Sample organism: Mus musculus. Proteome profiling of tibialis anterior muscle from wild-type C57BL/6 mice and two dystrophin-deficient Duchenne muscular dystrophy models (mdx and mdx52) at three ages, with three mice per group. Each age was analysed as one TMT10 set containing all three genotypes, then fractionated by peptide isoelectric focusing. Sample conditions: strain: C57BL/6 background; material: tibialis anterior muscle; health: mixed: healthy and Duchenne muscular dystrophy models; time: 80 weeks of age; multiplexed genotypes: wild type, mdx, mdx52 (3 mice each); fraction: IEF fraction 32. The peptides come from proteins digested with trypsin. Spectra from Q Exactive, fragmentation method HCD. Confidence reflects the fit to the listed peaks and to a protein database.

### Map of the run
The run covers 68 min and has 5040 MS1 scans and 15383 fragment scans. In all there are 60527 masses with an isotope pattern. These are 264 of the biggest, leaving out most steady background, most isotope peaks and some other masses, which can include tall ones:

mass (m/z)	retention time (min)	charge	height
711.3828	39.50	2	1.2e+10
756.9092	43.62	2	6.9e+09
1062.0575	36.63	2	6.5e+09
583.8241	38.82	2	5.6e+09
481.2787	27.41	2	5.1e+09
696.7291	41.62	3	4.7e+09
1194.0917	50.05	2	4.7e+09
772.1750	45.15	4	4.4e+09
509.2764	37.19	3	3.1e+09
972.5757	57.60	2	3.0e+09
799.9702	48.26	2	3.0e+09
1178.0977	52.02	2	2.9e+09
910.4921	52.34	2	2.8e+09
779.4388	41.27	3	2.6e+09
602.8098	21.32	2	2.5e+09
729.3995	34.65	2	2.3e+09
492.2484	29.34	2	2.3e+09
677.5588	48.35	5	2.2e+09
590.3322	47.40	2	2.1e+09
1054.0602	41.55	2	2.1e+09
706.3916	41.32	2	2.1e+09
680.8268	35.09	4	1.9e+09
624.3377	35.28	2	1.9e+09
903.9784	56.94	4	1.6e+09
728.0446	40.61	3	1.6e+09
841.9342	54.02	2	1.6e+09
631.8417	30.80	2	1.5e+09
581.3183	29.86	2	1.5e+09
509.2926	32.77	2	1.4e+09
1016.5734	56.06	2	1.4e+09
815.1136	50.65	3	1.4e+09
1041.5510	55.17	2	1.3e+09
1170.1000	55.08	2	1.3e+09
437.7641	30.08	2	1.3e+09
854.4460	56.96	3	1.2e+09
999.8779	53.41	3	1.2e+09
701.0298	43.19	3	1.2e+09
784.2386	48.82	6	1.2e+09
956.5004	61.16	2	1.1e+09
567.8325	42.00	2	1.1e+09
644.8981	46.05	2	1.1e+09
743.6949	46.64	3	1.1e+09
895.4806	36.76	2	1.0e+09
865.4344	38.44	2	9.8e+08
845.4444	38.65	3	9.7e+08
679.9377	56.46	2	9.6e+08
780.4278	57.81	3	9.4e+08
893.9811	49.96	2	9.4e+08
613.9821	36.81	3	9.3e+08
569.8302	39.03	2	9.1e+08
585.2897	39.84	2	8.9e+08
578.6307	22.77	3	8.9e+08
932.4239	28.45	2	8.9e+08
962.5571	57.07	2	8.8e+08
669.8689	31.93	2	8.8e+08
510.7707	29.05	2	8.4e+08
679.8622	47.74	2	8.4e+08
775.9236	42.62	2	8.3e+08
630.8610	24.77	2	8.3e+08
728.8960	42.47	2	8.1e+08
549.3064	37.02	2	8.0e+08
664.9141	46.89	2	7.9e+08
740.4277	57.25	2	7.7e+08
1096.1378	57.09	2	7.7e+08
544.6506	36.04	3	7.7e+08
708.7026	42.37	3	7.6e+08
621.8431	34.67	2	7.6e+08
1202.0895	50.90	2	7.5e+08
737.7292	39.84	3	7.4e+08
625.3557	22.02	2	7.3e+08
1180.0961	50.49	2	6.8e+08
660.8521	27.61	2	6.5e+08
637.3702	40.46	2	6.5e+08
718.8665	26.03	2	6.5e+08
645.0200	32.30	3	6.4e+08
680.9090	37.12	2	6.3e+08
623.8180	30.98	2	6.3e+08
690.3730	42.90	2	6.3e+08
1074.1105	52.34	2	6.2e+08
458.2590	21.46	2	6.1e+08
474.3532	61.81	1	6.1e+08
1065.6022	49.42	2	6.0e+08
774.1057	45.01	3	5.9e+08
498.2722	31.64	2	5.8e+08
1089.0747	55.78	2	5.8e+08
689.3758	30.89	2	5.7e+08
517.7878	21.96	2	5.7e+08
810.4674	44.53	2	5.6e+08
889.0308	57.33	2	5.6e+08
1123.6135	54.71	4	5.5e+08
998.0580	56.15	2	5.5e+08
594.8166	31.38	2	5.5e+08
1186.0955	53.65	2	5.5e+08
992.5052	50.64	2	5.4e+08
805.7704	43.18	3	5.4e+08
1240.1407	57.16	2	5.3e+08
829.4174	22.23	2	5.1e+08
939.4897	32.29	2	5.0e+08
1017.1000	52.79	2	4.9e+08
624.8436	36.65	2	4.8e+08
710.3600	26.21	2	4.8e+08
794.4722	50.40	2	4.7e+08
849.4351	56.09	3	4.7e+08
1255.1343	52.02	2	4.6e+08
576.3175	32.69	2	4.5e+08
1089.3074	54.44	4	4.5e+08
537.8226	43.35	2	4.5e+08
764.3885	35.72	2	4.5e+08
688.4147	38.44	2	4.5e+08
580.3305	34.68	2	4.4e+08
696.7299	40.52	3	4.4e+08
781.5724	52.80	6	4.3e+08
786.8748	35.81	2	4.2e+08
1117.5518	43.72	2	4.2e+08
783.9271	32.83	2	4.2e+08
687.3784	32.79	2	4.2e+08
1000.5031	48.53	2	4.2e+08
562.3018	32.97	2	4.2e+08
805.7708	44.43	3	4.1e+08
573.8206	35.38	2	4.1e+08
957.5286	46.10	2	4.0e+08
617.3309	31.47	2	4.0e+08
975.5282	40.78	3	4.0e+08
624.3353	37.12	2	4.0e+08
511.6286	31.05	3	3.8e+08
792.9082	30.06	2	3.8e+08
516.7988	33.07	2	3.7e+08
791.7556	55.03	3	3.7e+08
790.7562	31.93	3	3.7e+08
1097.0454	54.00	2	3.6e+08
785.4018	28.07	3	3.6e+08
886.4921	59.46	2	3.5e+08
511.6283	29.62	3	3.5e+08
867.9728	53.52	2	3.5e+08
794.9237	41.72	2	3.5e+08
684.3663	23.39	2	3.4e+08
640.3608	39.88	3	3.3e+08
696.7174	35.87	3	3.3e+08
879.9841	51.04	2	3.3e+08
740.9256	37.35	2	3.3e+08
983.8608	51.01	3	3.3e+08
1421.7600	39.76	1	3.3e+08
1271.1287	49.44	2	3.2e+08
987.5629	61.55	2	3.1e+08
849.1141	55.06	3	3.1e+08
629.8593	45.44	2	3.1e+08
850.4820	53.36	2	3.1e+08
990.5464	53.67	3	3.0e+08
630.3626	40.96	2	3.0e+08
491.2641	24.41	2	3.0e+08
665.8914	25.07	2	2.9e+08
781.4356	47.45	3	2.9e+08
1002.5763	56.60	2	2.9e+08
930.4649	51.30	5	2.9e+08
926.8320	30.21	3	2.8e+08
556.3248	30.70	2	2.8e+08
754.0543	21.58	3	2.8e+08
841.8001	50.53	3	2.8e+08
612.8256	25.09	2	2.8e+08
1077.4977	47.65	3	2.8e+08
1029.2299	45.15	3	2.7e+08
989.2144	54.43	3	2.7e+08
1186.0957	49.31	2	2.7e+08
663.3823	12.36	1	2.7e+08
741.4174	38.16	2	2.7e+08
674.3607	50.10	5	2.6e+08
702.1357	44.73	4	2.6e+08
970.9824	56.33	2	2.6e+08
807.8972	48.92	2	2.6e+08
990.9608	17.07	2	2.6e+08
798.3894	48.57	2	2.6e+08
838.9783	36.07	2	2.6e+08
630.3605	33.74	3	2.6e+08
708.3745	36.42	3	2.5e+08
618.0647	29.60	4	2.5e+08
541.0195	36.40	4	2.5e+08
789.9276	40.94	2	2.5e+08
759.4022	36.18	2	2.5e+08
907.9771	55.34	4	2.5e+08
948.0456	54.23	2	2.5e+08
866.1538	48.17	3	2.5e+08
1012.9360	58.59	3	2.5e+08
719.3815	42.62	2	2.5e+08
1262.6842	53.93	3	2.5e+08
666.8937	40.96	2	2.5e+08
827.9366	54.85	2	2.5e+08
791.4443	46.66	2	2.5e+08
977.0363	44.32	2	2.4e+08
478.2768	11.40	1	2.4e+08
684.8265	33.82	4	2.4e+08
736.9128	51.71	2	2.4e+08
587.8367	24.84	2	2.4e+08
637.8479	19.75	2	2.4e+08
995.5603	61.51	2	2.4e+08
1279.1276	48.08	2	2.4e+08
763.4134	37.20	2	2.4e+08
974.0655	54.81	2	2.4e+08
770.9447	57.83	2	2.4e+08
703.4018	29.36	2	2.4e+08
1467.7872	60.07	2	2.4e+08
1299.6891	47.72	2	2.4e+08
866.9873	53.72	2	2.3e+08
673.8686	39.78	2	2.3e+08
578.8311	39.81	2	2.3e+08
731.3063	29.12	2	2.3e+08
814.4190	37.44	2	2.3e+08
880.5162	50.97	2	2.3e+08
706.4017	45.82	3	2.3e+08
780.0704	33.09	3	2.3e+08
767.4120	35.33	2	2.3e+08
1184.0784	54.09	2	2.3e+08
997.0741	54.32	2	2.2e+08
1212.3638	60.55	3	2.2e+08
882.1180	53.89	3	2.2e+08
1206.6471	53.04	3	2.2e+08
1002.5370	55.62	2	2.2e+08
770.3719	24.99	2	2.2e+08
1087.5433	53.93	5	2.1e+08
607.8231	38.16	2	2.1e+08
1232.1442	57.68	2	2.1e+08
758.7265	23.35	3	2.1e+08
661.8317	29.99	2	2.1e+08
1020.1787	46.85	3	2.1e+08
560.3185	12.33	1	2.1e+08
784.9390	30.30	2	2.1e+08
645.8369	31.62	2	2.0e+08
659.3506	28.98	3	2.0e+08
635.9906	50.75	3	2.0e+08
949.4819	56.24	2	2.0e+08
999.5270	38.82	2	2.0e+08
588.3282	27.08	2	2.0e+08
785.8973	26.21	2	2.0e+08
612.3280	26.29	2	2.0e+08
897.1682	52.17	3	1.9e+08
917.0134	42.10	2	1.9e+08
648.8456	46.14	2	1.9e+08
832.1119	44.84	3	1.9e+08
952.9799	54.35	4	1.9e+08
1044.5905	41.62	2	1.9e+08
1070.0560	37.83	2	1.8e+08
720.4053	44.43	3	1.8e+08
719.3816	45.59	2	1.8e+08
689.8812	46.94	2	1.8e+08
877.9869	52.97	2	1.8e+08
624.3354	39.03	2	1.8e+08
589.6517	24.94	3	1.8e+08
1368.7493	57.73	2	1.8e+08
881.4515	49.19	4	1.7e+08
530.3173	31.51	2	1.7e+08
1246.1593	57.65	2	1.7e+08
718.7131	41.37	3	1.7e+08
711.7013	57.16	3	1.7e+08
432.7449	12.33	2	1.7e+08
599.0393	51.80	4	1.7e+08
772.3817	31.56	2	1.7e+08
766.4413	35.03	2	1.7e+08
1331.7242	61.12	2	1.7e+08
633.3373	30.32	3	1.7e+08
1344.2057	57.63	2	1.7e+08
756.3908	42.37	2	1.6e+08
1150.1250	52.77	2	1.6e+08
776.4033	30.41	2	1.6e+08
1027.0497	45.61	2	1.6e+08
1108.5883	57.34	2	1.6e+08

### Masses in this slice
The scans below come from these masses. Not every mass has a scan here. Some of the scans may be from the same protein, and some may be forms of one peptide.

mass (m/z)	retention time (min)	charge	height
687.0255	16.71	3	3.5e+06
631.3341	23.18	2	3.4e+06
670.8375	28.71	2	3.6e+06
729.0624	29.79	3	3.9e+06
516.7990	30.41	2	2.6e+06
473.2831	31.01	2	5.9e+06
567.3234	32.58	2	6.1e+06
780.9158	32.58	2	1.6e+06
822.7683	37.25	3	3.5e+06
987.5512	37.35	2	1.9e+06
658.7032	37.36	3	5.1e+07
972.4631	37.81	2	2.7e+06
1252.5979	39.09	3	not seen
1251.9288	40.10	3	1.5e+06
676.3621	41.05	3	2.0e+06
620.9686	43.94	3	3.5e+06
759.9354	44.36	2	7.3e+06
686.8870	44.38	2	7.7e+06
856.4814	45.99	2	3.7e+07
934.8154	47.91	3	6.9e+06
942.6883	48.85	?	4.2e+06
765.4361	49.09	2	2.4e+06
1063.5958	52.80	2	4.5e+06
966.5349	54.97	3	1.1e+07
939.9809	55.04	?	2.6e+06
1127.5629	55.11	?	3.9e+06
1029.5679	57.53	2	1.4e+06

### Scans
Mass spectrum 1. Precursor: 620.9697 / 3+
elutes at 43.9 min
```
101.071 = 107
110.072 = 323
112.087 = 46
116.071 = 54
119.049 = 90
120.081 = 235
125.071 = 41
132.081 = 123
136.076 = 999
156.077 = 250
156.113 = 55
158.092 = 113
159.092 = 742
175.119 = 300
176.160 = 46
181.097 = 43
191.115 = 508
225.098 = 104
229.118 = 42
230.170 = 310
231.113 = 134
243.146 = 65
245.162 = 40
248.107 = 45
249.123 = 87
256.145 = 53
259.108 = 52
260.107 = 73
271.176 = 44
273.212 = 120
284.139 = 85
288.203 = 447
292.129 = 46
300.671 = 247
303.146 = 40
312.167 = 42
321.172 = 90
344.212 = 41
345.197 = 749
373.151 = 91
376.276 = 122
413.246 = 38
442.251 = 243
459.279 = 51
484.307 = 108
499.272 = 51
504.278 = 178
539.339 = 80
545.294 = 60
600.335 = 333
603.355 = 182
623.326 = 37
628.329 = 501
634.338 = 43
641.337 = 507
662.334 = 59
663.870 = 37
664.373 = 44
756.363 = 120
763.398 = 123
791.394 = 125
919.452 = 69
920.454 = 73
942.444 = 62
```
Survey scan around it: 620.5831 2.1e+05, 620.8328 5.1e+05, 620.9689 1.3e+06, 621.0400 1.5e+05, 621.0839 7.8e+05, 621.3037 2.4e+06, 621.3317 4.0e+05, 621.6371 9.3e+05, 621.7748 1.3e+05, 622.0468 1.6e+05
Fragment ions: y1 +R (175.119), y2 +L (288.203), y4 +SE (504.278), y5 +H (641.337), y5++ (321.172), y6 +D (756.363), y7 +W (942.444), b1 +(+229.16)-D (345.197), b2 +P (442.251), b3 +W (628.329), b4 +Y (791.394), b5 +Q (919.452), y1-NH3 (158.092), y2-NH3 (271.176), y5-H2O (623.326), y5-H2O++ (312.167), a3 (600.335), a4 (763.398), internal HS (225.098), internal PW-CO (256.145), internal PW (284.139), internal YQ (292.129), Q immonium (101.071), H immonium (110.072), R-NH3 immonium (112.087), Y immonium (136.076), W immonium (159.092), tag ion (230.170), b5 isotope (920.454)
Shortlist: {"(+229.16)-DPWYQWDHSELR": "99%"}
Source protein: NADH dehydrogenase [ubiquinone] 1 beta subcomplex subunit 8, mitochondrial (Ndufb8, Q9D6J5)

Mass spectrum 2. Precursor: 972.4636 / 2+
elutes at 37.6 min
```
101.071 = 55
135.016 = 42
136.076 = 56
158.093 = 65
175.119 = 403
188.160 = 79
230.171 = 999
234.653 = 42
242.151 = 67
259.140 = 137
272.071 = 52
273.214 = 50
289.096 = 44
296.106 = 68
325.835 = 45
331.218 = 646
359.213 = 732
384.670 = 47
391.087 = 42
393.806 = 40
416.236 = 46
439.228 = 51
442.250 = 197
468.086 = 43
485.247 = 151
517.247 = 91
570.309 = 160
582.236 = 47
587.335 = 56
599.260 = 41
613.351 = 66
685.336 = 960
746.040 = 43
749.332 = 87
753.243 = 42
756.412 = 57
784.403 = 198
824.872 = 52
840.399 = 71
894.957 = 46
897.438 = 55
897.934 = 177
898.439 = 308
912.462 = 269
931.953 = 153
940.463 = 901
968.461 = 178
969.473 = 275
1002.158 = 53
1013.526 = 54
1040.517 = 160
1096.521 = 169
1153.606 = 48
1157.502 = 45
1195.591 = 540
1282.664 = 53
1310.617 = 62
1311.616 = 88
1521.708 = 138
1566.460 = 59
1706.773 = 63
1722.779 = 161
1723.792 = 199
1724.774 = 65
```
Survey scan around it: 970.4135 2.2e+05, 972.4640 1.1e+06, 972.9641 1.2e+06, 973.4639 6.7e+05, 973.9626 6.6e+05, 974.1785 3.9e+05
Fragment ions: y1 +R (175.119), y3 +YT (439.228), y4 +C(+57.02) (599.260), y6 +LQ (840.399), y8 +GA (968.461), y9 +Q (1096.521), y10 +V (1195.591), y11 +D (1310.617), b1 +(+229.16)-E (359.213), b4 +M(+15.99)QD (749.332), y1-NH3 (158.093), y2-NH3 (259.140), y4-NH3 (582.236), y13-CH4SO (1521.708), b2-CH4SO (442.250), b3-CH4SO (570.309), b4-CH4SO (685.336), b5-CH4SO (784.403), b6-CH4SO (912.462), b8-CH4SO (1040.517), b9-CH4SO (1153.606), a1 (331.218), precursor-CH4SO++ (940.463), internal GAL (242.151), Q immonium (101.071), Y immonium (136.076), tag ion (230.171), y11 isotope (1311.616)
Shortlist: {"(+229.16)-EM(+15.99)QDVQGALQC(+57.02)YTR": "99%"}
Source protein: UDP-N-acetylglucosamine--peptide N-acetylglucosaminyltransferase 110 kDa subunit (Ogt, Q8CGY8)

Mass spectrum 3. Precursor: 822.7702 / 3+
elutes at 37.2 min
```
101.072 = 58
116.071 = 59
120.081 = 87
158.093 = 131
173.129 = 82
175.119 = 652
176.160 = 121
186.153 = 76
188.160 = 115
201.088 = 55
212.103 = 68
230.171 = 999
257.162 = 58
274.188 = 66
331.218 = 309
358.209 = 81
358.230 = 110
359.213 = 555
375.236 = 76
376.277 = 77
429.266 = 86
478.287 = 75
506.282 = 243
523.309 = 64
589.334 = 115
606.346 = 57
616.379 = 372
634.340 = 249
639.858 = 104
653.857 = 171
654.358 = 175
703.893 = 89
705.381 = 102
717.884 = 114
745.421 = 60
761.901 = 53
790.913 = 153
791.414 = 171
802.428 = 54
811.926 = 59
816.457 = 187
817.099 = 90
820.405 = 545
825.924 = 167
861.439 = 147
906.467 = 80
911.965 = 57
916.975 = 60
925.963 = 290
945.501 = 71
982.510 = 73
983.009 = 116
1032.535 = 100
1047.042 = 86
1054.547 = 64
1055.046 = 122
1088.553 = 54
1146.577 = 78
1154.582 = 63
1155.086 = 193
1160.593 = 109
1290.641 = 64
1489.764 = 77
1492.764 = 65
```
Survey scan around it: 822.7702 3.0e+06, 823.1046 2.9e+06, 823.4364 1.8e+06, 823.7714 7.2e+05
Fragment ions: y1 +R (175.119), y2 +V (274.188), y3 +T (375.236), y5 +LQ (616.379), y6 +E (745.421), y7 +A (816.457), y8 +E (945.501), y9 +S (1032.535), y10 +Q (1160.593), y14++ (916.975), y16++ +FQ (1054.547), b1 +(+229.16)-E (359.213), b2 +F (506.282), b3 +Q (634.340), b4 +A (705.381), b5 +D (820.405), b6++ +K(+229.16) (589.334), b7++ +E (653.857), b8++ +Q (717.884), b10++ +SE (825.924), b11++ +A (861.439), b12++ +E (925.963), b13++ +L (982.510), y1-NH3 (158.093), y2-NH3 (257.162), y3-NH3 (358.209), b15-NH3++ (1088.553), a1 (331.218), a2 (478.287), a3 (606.346), precursor-NH3+++ (817.099), internal EA (201.088), Q immonium (101.072), F immonium (120.081), tag ion (230.171), b7++ isotope (654.358), b13++ isotope (983.009), y16++ isotope (1055.046)
Shortlist: {"(+229.16)-EFQADK(+229.16)EQSEAELQTVR": "99%"}
Source protein: Calcium-binding and coiled-coil domain-containing protein 1 (Calcoco1, Q8CGU1)

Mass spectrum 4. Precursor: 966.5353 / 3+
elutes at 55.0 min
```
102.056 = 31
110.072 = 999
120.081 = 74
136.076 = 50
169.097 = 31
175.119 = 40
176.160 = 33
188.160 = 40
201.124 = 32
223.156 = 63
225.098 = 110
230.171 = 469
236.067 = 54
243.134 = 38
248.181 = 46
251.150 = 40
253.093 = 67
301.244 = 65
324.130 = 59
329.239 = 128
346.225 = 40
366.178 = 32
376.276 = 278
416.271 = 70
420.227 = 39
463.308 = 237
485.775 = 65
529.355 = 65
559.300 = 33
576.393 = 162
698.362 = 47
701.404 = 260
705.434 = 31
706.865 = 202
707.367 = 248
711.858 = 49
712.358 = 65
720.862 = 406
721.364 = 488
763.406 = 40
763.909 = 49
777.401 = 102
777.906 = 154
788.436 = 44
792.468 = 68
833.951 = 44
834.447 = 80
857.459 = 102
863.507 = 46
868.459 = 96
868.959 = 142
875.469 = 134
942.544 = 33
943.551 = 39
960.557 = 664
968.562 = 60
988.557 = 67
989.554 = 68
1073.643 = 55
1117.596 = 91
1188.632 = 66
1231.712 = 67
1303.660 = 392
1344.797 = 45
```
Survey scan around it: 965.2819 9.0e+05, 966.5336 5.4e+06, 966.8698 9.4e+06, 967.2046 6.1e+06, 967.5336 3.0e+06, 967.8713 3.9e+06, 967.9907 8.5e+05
Fragment ions: y1 +K(+229.16) (376.276), y2 +S (463.308), y3 +L (576.393), y4 +E (705.434), y5 +S (792.468), y6 +A (863.507), y7 +P (960.557), y8 +I (1073.643), y10 +SA (1231.712), y11 +I (1344.797), b1 +(+229.16)-V (329.239), b2 +S (416.271), b3 +L (529.355), b5 +GD (701.404), b6 +S (788.436), b7 +S (875.469), b8 +L (988.557), b9 +E (1117.596), b10 +A (1188.632), b11 +D (1303.660), b12++ +H (720.862), b13++ +I (777.401), b14++ +I (833.951), y2-H2O++ (223.156), y7-H2O (942.544), b7-H2O (857.459), b12-H2O++ (711.858), b15-H2O++ (868.459), a1 (301.244), internal PA (169.097), internal SL (201.124), internal DH-CO (225.098), internal LE (243.134), internal HI (251.150), internal DH (253.093), internal ADH (324.130), internal DHI (366.178), E immonium (102.056), H immonium (110.072), tag ion (230.171), b12-H2O++ isotope (712.358), b12++ isotope (721.364), b13++ isotope (777.906), b14++ isotope (834.447), b15-H2O++ isotope (868.959), y7-H2O isotope (943.551), b8 isotope (989.554)
Shortlist: {"(+229.16)-VSLGDSSLEADHIISAIPASELSK(+229.16)": "99%"}
Source protein: Protoporphyrinogen oxidase (Ppox, P51175)

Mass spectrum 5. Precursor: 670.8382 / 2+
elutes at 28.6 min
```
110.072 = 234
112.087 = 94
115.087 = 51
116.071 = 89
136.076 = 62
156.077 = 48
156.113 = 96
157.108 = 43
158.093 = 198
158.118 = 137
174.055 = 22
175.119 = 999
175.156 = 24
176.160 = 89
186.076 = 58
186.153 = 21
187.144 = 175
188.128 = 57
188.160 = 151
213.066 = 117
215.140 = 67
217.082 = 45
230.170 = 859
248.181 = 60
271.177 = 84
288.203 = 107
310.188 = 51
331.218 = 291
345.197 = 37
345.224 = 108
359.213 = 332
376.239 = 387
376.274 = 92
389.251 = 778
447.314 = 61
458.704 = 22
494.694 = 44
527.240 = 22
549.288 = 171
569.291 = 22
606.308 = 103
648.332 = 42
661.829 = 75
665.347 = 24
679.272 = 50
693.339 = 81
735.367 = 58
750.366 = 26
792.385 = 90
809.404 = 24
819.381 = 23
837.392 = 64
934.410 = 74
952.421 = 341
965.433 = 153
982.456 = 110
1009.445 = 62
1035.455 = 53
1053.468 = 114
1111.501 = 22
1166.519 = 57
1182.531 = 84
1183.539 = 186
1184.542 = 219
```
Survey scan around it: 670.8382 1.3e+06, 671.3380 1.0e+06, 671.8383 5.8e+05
Fragment ions: y1 +R (175.119), y2 +L (288.203), y3 +T (389.251), y6 +GSD (648.332), y7 +S (735.367), y8 +G (792.385), y9 +W(+3.99) (982.456), b1 +(+229.16)-E (359.213), b2 +W(+3.99) (549.288), b3 +G (606.308), b4 +S (693.339), b5 +G (750.366), b6 +S (837.392), b7 +D (952.421), b8 +T (1053.468), y1-H2O (157.108), y1-NH3 (158.093), y2-NH3 (271.177), y9-NH3 (965.433), b6-H2O (819.381), b7-H2O (934.410), b8-H2O (1035.455), a1 (331.218), a4 (665.347), a6 (809.404), precursor-H2O++ (661.829), internal TL-CO (187.144), internal TL (215.140), internal DT (217.082), R-NH3 immonium (112.087), tag ion (230.170)
Shortlist: {"(+229.16)-EW(+3.99)GSGSDTLR": "90%"}
Source protein: Sarcoplasmic/endoplasmic reticulum calcium ATPase 2 (Atp2a2, O55143)

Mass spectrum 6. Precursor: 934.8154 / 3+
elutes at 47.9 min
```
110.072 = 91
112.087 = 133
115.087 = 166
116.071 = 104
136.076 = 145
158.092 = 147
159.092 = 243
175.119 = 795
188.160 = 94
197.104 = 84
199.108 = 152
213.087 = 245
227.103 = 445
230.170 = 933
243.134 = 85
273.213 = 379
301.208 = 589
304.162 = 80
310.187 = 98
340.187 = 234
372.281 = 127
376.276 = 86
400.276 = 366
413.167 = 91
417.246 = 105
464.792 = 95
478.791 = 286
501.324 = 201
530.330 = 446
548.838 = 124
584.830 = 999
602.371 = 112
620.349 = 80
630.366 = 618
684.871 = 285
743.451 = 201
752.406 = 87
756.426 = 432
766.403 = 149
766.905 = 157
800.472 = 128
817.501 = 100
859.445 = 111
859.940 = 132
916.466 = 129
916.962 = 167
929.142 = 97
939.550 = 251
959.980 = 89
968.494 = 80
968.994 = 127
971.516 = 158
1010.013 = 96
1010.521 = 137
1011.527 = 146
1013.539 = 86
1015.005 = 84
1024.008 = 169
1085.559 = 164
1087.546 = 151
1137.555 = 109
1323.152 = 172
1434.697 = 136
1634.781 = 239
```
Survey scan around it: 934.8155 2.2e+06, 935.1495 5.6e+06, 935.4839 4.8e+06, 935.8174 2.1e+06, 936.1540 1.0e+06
Fragment ions: y1 +R (175.119), y2 +E (304.162), y3 +L (417.246), y4 +I (530.330), y6 +PE (756.426), y8 +SQ (971.516), y9 +N (1085.559), y11 +YW (1434.697), y13 +AE (1634.781), b1 +(+229.16)-A (301.208), b2 +V (400.276), b3 +T (501.324), b4 +E (630.366), b5 +L (743.451), b6 +G (800.472), b7++ +R (478.791), b9++ +PD (584.830), b10++ +A (620.349), b11++ +E (684.871), b12++ +Y (766.403), b13++ +W (859.445), b14++ +N (916.466), b15++ +S (959.980), b16++ +Q (1024.008), y1-NH3 (158.092), b7-NH3 (939.550), b16-H2O++ (1015.005), a1 (273.213), a2 (372.281), a4 (602.371), precursor-NH3+++ (929.142), internal PE-CO (199.108), internal PD (213.087), internal PE (227.103), internal EL (243.134), internal PEI (340.187), internal PDAE (413.167), R-NH3 immonium (112.087), Y immonium (136.076), W immonium (159.092), tag ion (230.170), b12++ isotope (766.905), b13++ isotope (859.940), b14++ isotope (916.962)
Shortlist: {"(+229.16)-AVTELGRPDAEYWNSQPEILER": "99%"}
Source protein: H-2 class II histocompatibility antigen, A beta chain (H2-Ab1, P14483)

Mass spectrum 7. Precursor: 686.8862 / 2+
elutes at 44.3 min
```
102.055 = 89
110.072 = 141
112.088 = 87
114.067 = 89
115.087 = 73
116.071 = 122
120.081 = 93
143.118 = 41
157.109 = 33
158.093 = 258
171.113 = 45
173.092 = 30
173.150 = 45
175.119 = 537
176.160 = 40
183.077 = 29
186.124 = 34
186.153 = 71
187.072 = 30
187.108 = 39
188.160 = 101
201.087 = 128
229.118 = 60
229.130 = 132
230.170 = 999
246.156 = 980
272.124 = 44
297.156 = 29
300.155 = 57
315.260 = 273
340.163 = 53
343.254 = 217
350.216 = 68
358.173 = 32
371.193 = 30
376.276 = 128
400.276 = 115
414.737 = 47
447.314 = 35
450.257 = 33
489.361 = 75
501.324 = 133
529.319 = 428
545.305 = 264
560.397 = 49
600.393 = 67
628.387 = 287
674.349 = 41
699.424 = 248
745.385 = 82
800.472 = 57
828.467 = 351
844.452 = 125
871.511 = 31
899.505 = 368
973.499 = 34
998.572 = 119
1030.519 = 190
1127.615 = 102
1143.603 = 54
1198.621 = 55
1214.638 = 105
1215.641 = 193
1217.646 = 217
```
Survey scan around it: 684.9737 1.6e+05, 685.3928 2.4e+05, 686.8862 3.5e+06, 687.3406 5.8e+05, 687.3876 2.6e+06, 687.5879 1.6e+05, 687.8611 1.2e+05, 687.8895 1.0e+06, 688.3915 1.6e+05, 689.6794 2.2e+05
Fragment ions: y1 +R (175.119), y2 +A (246.156), y5 +AVE (545.305), y6 +E (674.349), y7 +A (745.385), y8 +V (844.452), y9 +E (973.499), y10 +G (1030.519), b1 +(+229.16)-L (343.254), b2 +G (400.276), b3 +E (529.319), b4 +V (628.387), b5 +A (699.424), b6 +E (828.467), b7 +A (899.505), b8 +V (998.572), b9 +E (1127.615), y1-H2O (157.109), y1-NH3 (158.093), y2-NH3 (229.130), y3-NH3 (358.173), a1 (315.260), a3 (501.324), a4 (600.393), a6 (800.472), a7 (871.511), internal VA-CO (143.118), internal VA (171.113), internal AE-CO (173.092), internal AE-H2O (183.077), internal GE (187.072), internal AE (201.087), internal EV (229.118), internal AEA (272.124), internal EVA (300.155), internal VAEA (371.193), E immonium (102.055), R-NH3 immonium (112.088), tag ion (230.170)
Shortlist: {"(+229.16)-LGEVAEAVEAR": "99%"}
Source protein: Calcipressin-1 (Rcan1, Q9JHG6)

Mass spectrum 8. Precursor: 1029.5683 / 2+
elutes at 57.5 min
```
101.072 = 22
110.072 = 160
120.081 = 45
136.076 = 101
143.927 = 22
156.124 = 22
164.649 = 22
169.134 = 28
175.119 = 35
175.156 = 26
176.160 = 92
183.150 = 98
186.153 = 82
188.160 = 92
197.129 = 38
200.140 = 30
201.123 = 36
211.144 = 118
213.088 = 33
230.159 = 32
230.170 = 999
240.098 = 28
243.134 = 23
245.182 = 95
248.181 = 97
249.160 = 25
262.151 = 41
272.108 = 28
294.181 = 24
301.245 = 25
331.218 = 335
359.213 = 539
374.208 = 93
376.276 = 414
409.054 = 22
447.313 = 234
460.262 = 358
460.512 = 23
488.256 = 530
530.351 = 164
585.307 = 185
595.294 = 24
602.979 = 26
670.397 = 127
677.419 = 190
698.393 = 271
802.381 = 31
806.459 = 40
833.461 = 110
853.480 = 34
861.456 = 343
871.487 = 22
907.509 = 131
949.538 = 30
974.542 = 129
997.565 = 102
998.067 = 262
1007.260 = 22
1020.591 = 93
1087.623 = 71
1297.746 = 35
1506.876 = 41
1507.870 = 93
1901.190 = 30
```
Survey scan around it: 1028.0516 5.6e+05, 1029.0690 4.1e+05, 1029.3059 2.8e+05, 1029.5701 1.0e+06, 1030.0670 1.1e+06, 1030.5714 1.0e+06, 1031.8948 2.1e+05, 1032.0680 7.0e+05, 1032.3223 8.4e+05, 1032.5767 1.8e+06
Fragment ions: y1 +K(+229.16) (376.276), y2 +A (447.313), b1 +(+229.16)-E (359.213), b2 +E (488.256), b3 +P (585.307), b4 +I (698.393), b5 +Y (861.456), b6 +I (974.542), b7 +I (1087.623), y3-CH4SO (530.351), y4-CH4SO (677.419), y5-CH4SO (806.459), y6-CH4SO (907.509), y7-CH4SO (1020.591), y11-CH4SO (1506.876), a1 (331.218), a2 (460.262), a4 (670.397), a5 (833.461), precursor-CH4SO++ (997.565), internal PI-CO (183.150), internal PI (211.144), internal PIY (374.208), F immonium (120.081), Y immonium (136.076), tag ion (230.170)
Shortlist: {"(+229.16)-EEPIYIITEFM(+15.99)AK(+229.16)": "99%"}
Source protein: Tyrosine-protein kinase Lyn (Lyn, P25911)

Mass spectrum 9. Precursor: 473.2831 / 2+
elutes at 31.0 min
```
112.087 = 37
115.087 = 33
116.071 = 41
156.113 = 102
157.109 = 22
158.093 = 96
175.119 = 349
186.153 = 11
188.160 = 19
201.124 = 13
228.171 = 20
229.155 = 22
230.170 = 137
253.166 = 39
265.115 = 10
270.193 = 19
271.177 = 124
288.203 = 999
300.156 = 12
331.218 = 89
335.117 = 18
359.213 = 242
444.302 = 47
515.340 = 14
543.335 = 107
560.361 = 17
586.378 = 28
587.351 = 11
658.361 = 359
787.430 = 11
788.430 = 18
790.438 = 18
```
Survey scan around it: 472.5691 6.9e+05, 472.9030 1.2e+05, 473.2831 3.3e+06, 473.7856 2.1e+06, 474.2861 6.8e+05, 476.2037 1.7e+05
Fragment ions: -
Shortlist: unassigned

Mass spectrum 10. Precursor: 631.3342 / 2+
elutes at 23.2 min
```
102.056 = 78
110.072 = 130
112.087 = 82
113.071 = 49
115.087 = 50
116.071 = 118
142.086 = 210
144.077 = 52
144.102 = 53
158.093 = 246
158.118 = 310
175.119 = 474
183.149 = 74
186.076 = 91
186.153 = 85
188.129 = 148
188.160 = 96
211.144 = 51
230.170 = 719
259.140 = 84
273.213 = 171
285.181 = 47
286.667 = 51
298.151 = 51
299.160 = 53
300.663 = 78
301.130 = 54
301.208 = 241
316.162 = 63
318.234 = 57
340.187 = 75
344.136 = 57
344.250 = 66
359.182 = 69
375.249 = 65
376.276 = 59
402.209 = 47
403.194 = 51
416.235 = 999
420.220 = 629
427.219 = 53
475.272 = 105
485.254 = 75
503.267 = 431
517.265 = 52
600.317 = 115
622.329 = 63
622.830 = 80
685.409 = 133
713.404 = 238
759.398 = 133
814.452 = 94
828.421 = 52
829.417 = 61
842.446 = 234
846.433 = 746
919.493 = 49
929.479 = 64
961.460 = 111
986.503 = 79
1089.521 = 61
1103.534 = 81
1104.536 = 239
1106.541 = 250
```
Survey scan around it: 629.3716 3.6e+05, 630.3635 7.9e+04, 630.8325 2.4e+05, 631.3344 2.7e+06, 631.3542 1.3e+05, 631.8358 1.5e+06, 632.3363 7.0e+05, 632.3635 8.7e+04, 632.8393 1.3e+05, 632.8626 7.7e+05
Fragment ions: y1 +R (175.119), y4 +SGT (420.220), y7 +PLE (759.398), y8 +S (846.433), y9 +D (961.460), b1 +(+229.16)-A (301.208), b2 +D (416.235), b3 +S (503.267), b4 +P (600.317), b5 +L (713.404), b6 +E (842.446), b7 +S (929.479), b8 +G (986.503), y1-NH3 (158.093), y2-NH3 (259.140), y3-NH3 (316.162), y4-H2O (402.209), y4-NH3 (403.194), y8-H2O (828.421), b3-H2O (485.254), a1 (273.213), a3 (475.272), a5 (685.409), a6 (814.452), precursor-H2O++ (622.329), internal PL-CO (183.149), internal PL (211.144), internal PLE (340.187), internal SPLE (427.219), E immonium (102.056), R-NH3 immonium (112.087), tag ion (230.170), precursor-H2O++ isotope (622.830)
Shortlist: {"(+229.16)-ADSPLESGTR": "99%"}
Source protein: Glycosylphosphatidylinositol-anchored high density lipoprotein-binding protein 1 (Gpihbp1, Q9D1N2)

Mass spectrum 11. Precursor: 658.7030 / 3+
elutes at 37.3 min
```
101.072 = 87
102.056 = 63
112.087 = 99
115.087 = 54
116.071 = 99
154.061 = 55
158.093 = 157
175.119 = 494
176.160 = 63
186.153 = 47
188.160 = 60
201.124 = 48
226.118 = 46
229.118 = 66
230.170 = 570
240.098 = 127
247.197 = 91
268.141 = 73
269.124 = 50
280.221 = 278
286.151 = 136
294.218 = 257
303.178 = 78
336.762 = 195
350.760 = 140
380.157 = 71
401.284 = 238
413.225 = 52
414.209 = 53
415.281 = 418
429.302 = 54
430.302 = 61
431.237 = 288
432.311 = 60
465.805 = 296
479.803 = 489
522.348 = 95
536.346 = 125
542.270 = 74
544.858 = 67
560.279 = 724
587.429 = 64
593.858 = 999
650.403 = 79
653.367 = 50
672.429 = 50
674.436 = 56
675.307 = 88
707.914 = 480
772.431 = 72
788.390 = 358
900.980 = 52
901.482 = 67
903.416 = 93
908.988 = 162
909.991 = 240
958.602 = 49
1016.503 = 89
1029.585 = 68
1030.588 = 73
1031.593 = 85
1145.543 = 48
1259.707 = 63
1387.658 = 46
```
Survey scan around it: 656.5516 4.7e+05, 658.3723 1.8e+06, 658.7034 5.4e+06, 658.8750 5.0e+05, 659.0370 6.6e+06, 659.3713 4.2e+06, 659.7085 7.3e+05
Fragment ions: y1 +R (175.119), y2 +Q (303.178), y3 +Q (431.237), y4 +E (560.279), y5 +D (675.307), y6 +L (788.390), y7 +D (903.416), y8 +L (1016.503), y9 +E (1145.543), b1 +(+229.16)-K(+229.16) (587.429), b1++ (294.218), b2++ +L (350.760), b3++ +E (415.281), b4 +E (958.602), b4++ (479.803), b5++ +L (536.346), b6++ +D (593.858), b7++ +L (650.403), b8++ +D (707.914), b9++ +E (772.431), y1-NH3 (158.093), y2-NH3 (286.151), y3-H2O (413.225), y3-NH3 (414.209), y4-H2O (542.270), internal LD-CO (201.124), internal LD (229.118), Q immonium (101.072), E immonium (102.056), R-NH3 immonium (112.087), tag ion (230.170)
Shortlist: {"(+229.16)-K(+229.16)LEELDLDEQQR": "99%"}
Source protein: Dual specificity mitogen-activated protein kinase kinase 2 (Map2k2, Q63932)

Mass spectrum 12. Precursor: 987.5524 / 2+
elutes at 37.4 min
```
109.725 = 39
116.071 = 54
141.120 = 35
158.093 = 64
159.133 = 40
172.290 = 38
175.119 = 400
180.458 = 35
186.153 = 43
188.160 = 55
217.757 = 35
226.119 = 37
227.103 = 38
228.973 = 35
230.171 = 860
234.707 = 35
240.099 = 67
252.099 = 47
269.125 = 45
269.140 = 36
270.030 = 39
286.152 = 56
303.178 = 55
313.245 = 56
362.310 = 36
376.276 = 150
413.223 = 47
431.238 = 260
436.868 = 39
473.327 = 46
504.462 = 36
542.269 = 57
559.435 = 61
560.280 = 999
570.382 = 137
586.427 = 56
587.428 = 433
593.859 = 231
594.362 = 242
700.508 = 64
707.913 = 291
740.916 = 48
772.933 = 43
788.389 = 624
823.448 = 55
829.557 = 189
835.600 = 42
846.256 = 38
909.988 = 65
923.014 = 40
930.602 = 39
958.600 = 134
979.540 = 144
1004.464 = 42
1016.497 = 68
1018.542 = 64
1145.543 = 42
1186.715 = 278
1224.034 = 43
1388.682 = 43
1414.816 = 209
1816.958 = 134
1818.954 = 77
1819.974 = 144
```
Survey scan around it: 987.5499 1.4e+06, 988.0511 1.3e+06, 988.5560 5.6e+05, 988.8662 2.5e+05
Same neutral mass as scan 11, in a different charge state and at about the same time. Recurring here: scan 11's b8++, y1, y2, y3, y4, y6, y8 and y9.
Fragment ions: y1 +R (175.119), y2 +Q (303.178), y3 +Q (431.238), y4 +E (560.280), y6 +LD (788.389), y8 +LD (1016.497), y9 +E (1145.543), b1 +(+229.16)-K(+229.16) (587.428), b2 +L (700.508), b3 +E (829.557), b4 +E (958.600), b6 +LD (1186.715), b6++ (593.859), b8 +LD (1414.816), b8++ (707.913), y1-NH3 (158.093), y2-NH3 (286.152), y3-H2O (413.223), y4-H2O (542.269), a1 (559.435), a4 (930.602), tag ion (230.171), b6++ isotope (594.362)
Shortlist: {"(+229.16)-K(+229.16)LEELDLDEQQR": "99%"}
Source protein: Dual specificity mitogen-activated protein kinase kinase 2 (Map2k2, Q63932)

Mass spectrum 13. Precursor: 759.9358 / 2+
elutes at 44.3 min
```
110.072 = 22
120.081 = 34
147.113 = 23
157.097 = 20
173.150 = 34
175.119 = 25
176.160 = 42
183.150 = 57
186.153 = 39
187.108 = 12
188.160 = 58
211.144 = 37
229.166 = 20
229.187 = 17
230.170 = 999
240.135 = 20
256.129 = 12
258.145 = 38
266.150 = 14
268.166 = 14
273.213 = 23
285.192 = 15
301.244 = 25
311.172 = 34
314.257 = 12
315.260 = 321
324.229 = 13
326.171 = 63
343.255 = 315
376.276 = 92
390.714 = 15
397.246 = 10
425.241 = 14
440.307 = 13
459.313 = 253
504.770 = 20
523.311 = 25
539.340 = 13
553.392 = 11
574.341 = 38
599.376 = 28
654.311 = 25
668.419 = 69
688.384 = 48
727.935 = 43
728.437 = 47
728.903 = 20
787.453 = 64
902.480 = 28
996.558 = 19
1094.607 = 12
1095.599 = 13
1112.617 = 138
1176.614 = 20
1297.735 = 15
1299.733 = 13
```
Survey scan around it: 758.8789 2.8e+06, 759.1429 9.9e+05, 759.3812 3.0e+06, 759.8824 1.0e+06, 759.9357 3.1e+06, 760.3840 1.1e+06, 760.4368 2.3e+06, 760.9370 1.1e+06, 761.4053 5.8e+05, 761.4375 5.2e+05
Fragment ions: y1 +K(+229.16) (376.276), y2 +M(+15.99) (523.311), y8 (1176.614), b1 +(+229.16)-I (343.255), b2 +P (440.307), b3 +L (553.392), b4 +D (668.419), b7 +VND (996.558), y2-CH4SO (459.313), y3-CH4SO (574.341), y4-CH4SO (688.384), y5-CH4SO (787.453), y6-CH4SO (902.480), y8-CH4SO (1112.617), a1 (315.260), precursor-CH4SO++ (727.935), internal PLD (326.171), internal PLDV (425.241), internal PLDVND (654.311), tag ion (230.170), precursor-CH4SO++ isotope (728.437)
Shortlist: {"(+229.16)-IPLDVNDM(+15.99)K(+229.16)": "99%"}
Source protein: Cysteine desulfurase (Nfs1, Q9Z1J3)

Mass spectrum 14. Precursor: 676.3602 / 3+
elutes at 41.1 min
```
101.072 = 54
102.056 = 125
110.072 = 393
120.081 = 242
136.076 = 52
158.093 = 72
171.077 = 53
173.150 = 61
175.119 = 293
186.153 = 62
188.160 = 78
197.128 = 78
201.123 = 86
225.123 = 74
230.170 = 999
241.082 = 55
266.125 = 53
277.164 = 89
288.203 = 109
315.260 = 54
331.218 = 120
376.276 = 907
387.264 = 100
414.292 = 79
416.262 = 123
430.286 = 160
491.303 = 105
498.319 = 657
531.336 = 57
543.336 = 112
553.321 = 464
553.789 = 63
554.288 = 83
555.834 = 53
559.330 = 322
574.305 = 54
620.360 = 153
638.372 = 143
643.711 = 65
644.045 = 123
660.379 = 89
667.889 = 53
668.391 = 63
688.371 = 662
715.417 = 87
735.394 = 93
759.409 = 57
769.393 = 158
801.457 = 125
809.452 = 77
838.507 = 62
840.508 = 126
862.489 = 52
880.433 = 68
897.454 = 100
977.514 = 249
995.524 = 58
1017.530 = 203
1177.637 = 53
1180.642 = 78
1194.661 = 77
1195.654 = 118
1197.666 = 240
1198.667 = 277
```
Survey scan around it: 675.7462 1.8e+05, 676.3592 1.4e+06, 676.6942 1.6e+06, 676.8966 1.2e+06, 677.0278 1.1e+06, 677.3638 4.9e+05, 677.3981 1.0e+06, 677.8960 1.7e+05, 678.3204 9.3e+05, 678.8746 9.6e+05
Fragment ions: y1 +R (175.119), y2 +L (288.203), y3 +Q (416.262), y4 +H (553.321), y4++ (277.164), y6 +TD (769.393), y7 +Q (897.454), b1 +(+229.16)-T (331.218), b2 +V (430.286), b3 +E (559.330), b4 +E (688.371), b5 +L (801.457), b7 +TD (1017.530), y1-NH3 (158.093), y7-NH3 (880.433), a3 (531.336), a4 (660.379), Q immonium (101.072), E immonium (102.056), H immonium (110.072), tag ion (230.170)
Shortlist: {"(+229.16)-TVEELTDLQTDHQLR": "99%"}
Source protein: Cilia- and flagella-associated protein 418 (Cfap418, Q3UJP5)

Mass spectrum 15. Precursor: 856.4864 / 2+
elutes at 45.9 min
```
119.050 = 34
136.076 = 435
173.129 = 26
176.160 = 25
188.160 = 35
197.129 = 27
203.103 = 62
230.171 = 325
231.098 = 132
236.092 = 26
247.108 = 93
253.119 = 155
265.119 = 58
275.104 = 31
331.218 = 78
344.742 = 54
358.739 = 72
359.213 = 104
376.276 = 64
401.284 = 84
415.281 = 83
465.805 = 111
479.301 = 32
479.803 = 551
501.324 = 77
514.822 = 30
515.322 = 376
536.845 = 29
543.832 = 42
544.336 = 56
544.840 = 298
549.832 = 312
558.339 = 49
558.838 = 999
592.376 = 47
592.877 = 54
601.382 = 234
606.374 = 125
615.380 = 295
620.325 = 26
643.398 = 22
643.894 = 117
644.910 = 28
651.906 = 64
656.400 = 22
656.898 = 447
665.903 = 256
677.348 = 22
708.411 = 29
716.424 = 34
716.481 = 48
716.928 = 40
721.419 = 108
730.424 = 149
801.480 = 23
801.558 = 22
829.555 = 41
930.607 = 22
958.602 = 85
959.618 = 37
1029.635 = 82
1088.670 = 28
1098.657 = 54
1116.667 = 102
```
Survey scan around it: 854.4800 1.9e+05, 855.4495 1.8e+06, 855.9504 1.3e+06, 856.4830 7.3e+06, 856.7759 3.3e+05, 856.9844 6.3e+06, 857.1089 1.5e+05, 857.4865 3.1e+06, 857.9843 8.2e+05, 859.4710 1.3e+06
Fragment ions: y2 +YA (253.119), b1 +(+229.16)-E (359.213), b3 +K(+229.16)L (829.555), b4 +E (958.602), b5 +A (1029.635), b5++ (515.322), b6 +S (1116.667), b6++ (558.838), b7++ +I (615.380), b8++ +T (665.903), b9++ +E (730.424), b6-H2O (1098.657), b6-H2O++ (549.832), b7-H2O++ (606.374), b8-H2O++ (656.898), b9-H2O++ (721.419), a1 (331.218), a3 (801.558), a4 (930.607), a6 (1088.670), internal TE-CO (203.103), internal TE (231.098), Y immonium (136.076), tag ion (230.171)
Shortlist: {"(+229.16)-EK(+229.16)LEASITEYA": "90%"}
Source protein: Thioredoxin (Txn, P10639)

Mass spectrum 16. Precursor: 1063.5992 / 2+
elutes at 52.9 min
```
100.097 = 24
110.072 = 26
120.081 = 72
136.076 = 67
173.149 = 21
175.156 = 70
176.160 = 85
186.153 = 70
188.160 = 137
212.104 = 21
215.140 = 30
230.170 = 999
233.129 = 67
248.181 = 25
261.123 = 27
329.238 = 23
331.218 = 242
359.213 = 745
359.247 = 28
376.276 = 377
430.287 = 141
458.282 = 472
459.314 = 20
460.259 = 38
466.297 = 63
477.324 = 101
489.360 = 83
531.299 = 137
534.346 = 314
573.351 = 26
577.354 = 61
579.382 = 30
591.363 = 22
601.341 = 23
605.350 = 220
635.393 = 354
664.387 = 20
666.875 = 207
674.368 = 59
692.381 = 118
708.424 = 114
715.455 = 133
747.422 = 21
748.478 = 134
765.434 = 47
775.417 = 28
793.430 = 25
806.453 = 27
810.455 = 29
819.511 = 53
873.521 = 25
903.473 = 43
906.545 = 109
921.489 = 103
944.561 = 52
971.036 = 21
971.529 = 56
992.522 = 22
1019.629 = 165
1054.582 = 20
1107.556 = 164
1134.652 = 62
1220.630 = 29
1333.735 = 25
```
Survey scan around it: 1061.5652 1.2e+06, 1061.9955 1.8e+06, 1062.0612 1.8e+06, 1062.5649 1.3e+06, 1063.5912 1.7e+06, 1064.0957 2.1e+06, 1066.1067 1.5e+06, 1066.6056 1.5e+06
Fragment ions: y1 +K(+229.16) (376.276), y2 +T (477.324), y3 +G (534.346), y4 +T (635.393), y5 +I (748.478), y6 +A (819.511), y7 +S (906.545), y8 +L (1019.629), y9 +D (1134.652), b1 +(+229.16)-E (359.213), b2 +V (458.282), b3 +F (605.350), b4 +S (692.381), b5 +T (793.430), b6 +Q (921.489), b7 +A (992.522), b8 +D (1107.556), b9 +L (1220.630), y1-NH3 (359.247), y2-H2O (459.314), b4-H2O (674.368), b5-H2O (775.417), b6-H2O (903.473), a1 (331.218), a2 (430.287), a3 (577.354), a4 (664.387), a5 (765.434), precursor-H2O++ (1054.582), internal IT (215.140), F immonium (120.081), tag ion (230.170)
Shortlist: {"(+229.16)-EVFSTQADLSAITGTK(+229.16)": "90%"}
Source protein: Serine protease inhibitor A3N (Serpina3n, Q91WP6) (or a close relative)

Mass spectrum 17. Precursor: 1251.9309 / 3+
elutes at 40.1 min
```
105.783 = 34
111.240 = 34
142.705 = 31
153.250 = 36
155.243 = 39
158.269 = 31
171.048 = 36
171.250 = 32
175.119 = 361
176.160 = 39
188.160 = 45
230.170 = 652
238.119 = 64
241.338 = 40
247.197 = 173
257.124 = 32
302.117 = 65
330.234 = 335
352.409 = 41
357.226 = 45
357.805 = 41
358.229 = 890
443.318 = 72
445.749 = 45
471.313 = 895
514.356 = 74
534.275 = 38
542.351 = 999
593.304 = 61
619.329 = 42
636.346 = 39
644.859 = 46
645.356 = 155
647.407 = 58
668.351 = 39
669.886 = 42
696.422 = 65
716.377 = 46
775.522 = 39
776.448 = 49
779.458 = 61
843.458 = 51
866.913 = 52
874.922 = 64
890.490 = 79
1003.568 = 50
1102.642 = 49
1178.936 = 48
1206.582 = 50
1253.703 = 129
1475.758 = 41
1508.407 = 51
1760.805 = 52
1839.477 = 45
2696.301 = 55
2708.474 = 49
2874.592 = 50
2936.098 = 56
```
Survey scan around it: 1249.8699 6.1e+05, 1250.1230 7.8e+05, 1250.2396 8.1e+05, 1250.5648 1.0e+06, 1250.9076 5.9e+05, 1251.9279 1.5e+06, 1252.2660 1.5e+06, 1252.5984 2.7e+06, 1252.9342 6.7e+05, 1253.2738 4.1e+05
Fragment ions: y1 +R (175.119), y3 +K(+229.16)D (647.407), y4 +E (776.448), y5 +N (890.490), y5++ (445.749), y6 +I (1003.568), y7 +V (1102.642), y9++ +GE (644.859), y13++ (874.922), b1 +(+229.16)-Q (358.229), b2 +L (471.313), b3 +A (542.351), b5 +PG (696.422), b6 +M(+15.99) (843.458), y9-NH3++ (636.346), b6-CH4SO (779.458), a1 (330.234), a2 (443.318), a3 (514.356), internal QQ (257.124), internal PGM(+15.99) (302.117), internal NEK(+229.16)D (716.377), tag ion (230.170)
Shortlist: {"(+229.16)-QLAPGM(+15.99)VQQMQSVC(+57.02)SDC(+57.02)NGEGEVINEK(+229.16)DR": "90%"}
Source protein: DnaJ homolog subfamily A member 2 (Dnaja2, Q9QYJ0)

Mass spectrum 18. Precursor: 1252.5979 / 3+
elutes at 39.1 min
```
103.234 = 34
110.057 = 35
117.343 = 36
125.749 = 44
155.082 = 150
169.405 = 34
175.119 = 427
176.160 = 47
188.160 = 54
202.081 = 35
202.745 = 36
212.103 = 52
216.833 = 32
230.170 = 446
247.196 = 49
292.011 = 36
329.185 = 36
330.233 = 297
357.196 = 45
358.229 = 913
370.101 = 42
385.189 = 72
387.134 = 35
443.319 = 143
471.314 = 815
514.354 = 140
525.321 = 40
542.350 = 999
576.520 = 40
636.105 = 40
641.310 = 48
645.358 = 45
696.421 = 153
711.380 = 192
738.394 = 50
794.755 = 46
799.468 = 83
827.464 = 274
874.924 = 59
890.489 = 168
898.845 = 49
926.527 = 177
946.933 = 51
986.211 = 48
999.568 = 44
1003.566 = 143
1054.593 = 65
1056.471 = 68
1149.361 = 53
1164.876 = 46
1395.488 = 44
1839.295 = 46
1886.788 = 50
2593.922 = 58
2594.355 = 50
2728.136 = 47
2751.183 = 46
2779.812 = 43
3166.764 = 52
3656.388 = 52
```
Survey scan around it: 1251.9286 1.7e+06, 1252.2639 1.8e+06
Fragment ions: y1 +R (175.119), y5 (890.489), y6 +I (1003.566), y13++ (874.924), b1 +(+229.16)-Q (358.229), b2 +L (471.314), b3 +A (542.350), b5 +PG (696.421), b6 +M (827.464), b7 +V (926.527), b8 +Q (1054.593), b23 (2751.183), b3-NH3 (525.321), a1 (330.233), a2 (443.319), a3 (514.354), a6 (799.468), internal PG (155.082), internal PGMV (385.189), internal PGMVQQ (641.310), tag ion (230.170)
Shortlist: {"(+229.16)-QLAPGMVQQM(+15.99)QSVC(+57.02)SDC(+57.02)NGEGEVINEK(+229.16)DR picked at isotope +2": "85%"}
Source protein: DnaJ homolog subfamily A member 2 (Dnaja2, Q9QYJ0)

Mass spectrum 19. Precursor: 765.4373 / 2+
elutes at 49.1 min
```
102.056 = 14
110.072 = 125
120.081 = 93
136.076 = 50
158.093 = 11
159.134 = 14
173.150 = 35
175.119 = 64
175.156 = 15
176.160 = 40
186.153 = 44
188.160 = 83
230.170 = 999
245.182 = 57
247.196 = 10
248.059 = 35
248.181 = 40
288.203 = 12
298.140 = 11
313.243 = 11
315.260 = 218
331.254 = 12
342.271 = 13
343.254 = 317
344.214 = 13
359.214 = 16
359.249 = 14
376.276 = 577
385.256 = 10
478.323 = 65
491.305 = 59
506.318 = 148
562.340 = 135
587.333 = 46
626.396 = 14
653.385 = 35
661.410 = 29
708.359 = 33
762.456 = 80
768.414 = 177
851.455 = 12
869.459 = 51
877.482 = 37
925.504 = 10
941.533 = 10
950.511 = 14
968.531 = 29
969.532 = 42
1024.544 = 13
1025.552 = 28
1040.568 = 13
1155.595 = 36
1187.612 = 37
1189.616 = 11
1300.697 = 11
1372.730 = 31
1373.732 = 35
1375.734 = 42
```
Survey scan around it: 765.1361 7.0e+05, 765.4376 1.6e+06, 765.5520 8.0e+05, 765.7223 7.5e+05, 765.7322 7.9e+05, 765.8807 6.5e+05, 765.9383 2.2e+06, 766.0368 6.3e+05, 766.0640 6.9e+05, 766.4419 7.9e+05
Fragment ions: y1 +K(+229.16) (376.276), y2 +D (491.305), y3 +A (562.340), y4 +V (661.410), y5 +T (762.456), y6 +D (877.482), y7 +F (1024.544), y8 +Y (1187.612), b1 +(+229.16)-L (343.254), b2 +Y (506.318), b3 +F (653.385), b4 +D (768.414), b5 +T (869.459), b6 +V (968.531), y1-NH3 (359.249), b5-H2O (851.455), b6-H2O (950.511), a1 (315.260), a2 (478.323), F immonium (120.081), Y immonium (136.076), tag ion (230.170)
Shortlist: {"(+229.16)-LYFDTVADK(+229.16)": "99%"}
Source protein: Dual specificity protein phosphatase 14 (Dusp14, Q9JLY7)

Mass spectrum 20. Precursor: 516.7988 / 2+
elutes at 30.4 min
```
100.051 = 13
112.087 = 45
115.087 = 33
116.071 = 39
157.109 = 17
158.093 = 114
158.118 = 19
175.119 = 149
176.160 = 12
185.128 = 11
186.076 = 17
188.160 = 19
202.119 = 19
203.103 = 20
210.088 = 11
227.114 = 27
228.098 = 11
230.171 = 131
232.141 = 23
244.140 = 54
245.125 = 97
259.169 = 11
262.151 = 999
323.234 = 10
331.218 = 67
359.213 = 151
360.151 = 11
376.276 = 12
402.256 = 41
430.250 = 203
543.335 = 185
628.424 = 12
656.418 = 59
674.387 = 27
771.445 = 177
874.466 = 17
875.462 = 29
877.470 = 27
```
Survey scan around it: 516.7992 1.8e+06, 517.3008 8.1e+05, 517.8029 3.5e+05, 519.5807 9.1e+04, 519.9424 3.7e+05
Fragment ions: y1 +R (175.119), y2 +S (262.151), y6 (674.387), b1 +(+229.16)-E (359.213), b2 +A (430.250), b3 +L (543.335), b4 +L (656.418), b5 +D (771.445), y1-H2O (157.109), y1-NH3 (158.093), y2-H2O (244.140), y2-NH3 (245.125), y3-NH3 (360.151), a1 (331.218), a2 (402.256), a4 (628.424), internal AL (185.128), R-NH3 immonium (112.087), tag ion (230.171)
Shortlist: {"(+229.16)-EALLDSR": "99%"}
Source protein: Exportin-4 (Xpo4, Q9ESJ0)

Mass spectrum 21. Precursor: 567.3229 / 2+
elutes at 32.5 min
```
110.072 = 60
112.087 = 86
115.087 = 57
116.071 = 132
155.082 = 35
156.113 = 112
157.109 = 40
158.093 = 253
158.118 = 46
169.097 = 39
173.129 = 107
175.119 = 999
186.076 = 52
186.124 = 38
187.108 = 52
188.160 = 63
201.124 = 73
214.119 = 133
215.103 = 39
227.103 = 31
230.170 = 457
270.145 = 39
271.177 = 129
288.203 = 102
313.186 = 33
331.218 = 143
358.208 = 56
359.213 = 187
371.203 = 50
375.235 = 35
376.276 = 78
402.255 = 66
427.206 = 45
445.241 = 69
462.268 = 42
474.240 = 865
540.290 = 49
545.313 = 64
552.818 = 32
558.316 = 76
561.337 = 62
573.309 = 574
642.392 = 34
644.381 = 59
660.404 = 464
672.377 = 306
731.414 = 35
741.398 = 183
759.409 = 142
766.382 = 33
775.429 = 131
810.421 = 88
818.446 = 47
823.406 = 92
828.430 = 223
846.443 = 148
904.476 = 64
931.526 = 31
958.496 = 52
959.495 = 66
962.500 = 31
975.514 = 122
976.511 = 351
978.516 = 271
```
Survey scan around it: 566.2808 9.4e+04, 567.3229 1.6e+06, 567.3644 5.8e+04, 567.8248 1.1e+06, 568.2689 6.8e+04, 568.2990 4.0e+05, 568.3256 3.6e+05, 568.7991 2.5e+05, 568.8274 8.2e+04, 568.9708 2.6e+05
Fragment ions: y1 +R (175.119), y2 +I (288.203), y3 +S (375.235), y4 +S (462.268), y5 +V (561.337), y6 +V (660.404), y7 +D (775.429), b1 +(+229.16)-E (359.213), b2 +D (474.240), b3 +V (573.309), b4 +V (672.377), b5 +S (759.409), b6 +S (846.443), y1-H2O (157.109), y1-NH3 (158.093), y2-NH3 (271.177), y3-NH3 (358.208), y4-NH3 (445.241), y6-H2O (642.392), b5-H2O (741.398), b6-H2O (828.430), a1 (331.218), a3 (545.313), a4 (644.381), a5 (731.414), a6 (818.446), precursor-H2O++ (558.316), internal VS-H2O (169.097), internal SI-CO (173.129), internal VS (187.108), internal SI (201.124), internal DV (215.103), R-NH3 immonium (112.087), tag ion (230.170)
Shortlist: {"(+229.16)-EDVVSSIR": "99%"}
Source protein: Mitochondrial import receptor subunit TOM5 homolog (Tomm5, B1AXP6)

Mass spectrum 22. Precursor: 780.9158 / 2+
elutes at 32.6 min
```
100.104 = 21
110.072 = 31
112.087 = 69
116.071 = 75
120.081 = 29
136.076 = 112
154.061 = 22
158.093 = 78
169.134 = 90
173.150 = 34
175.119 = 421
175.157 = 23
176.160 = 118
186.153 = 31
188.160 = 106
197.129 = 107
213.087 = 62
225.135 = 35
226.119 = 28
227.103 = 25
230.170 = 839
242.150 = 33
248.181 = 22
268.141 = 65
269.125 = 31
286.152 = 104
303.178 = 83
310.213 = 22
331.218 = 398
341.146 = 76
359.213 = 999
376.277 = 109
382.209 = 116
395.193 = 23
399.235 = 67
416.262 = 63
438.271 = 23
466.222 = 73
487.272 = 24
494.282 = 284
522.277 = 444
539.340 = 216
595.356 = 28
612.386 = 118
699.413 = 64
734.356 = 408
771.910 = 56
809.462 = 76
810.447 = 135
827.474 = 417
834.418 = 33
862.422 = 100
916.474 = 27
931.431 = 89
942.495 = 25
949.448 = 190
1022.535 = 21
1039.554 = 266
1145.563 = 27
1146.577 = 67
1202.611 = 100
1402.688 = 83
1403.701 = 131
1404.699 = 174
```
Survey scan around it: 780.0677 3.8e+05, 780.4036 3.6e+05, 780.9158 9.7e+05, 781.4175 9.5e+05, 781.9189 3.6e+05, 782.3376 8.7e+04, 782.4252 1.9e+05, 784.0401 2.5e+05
Fragment ions: y1 +R (175.119), y2 +Q (303.178), y3 +L (416.262), y5 +PV (612.386), y6 +S (699.413), y7 +Q (827.474), y8 +D (942.495), y9 +P (1039.554), y10 +Y (1202.611), b1 +(+229.16)-E (359.213), b2 +Y (522.277), b4 +PD (734.356), b5 +Q (862.422), b6 +S (949.448), b8 +PV (1145.563), y1-NH3 (158.093), y2-NH3 (286.152), y3-NH3 (399.235), y5-NH3 (595.356), y7-H2O (809.462), y7-NH3 (810.447), y9-NH3 (1022.535), b6-H2O (931.431), a1 (331.218), a2 (494.282), a5 (834.418), precursor-H2O++ (771.910), internal PV-CO (169.134), internal PV (197.129), internal PD (213.087), internal LQ (242.150), internal PVL (310.213), internal PDQ (341.146), internal PVLQ (438.271), R-NH3 immonium (112.087), Y immonium (136.076), tag ion (230.170)
Shortlist: {"(+229.16)-EYPDQSPVLQR": "99%"}
Source protein: Receptor-interacting serine/threonine-protein kinase 1 (Ripk1, Q60855)

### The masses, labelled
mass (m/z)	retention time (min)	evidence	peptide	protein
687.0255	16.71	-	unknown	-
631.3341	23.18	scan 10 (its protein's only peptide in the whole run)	(+229.16)-ADSPLESGTR	Gpihbp1 (rests on one peptide)
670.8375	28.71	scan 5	(+229.16)-EW(+3.99)GSGSDTLR	Atp2a2
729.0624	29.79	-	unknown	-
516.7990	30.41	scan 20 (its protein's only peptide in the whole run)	(+229.16)-EALLDSR	Xpo4 (rests on one peptide)
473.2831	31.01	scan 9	unknown	-
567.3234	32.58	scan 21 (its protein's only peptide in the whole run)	(+229.16)-EDVVSSIR	Tomm5 (rests on one peptide)
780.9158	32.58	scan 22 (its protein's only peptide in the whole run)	(+229.16)-EYPDQSPVLQR	Ripk1 (rests on one peptide)
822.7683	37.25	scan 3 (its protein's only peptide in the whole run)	(+229.16)-EFQADK(+229.16)EQSEAELQTVR	Calcoco1 (rests on one peptide)
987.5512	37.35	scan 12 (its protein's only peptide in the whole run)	(+229.16)-K(+229.16)LEELDLDEQQR	Map2k2 (rests on one peptide)
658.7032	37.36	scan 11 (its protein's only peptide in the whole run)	(+229.16)-K(+229.16)LEELDLDEQQR	Map2k2 (rests on one peptide)
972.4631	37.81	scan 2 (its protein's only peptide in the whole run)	(+229.16)-EM(+15.99)QDVQGALQC(+57.02)YTR	Ogt (rests on one peptide)
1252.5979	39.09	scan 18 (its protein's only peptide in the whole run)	(+229.16)-QLAPGMVQQM(+15.99)QSVC(+57.02)SDC(+57.02)NGEGEVINEK(+229.16)DR picked at isotope +2	Dnaja2 (rests on one peptide)
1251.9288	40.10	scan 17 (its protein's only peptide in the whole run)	(+229.16)-QLAPGM(+15.99)VQQMQSVC(+57.02)SDC(+57.02)NGEGEVINEK(+229.16)DR	Dnaja2 (rests on one peptide)
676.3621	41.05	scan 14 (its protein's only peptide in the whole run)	(+229.16)-TVEELTDLQTDHQLR	Cfap418 (rests on one peptide)
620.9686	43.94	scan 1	(+229.16)-DPWYQWDHSELR	Ndufb8
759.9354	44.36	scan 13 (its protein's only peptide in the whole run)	(+229.16)-IPLDVNDM(+15.99)K(+229.16)	Nfs1 (rests on one peptide)
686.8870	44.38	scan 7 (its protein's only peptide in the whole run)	(+229.16)-LGEVAEAVEAR	Rcan1 (rests on one peptide)
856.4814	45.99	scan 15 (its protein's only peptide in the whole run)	(+229.16)-EK(+229.16)LEASITEYA	Txn (rests on one peptide)
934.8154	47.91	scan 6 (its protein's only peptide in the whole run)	(+229.16)-AVTELGRPDAEYWNSQPEILER	H2-Ab1 (rests on one peptide)
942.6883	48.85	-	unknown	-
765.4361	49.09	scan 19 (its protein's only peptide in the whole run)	(+229.16)-LYFDTVADK(+229.16)	Dusp14 (rests on one peptide)
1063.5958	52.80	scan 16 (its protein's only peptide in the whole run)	(+229.16)-EVFSTQADLSAITGTK(+229.16)	Serpina3n (or a close relative) (rests on one peptide)
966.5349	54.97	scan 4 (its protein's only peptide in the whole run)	(+229.16)-VSLGDSSLEADHIISAIPASELSK(+229.16)	Ppox (rests on one peptide)
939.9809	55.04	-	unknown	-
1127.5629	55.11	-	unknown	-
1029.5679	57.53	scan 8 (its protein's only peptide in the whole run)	(+229.16)-EEPIYIITEFM(+15.99)AK(+229.16)	Lyn (rests on one peptide)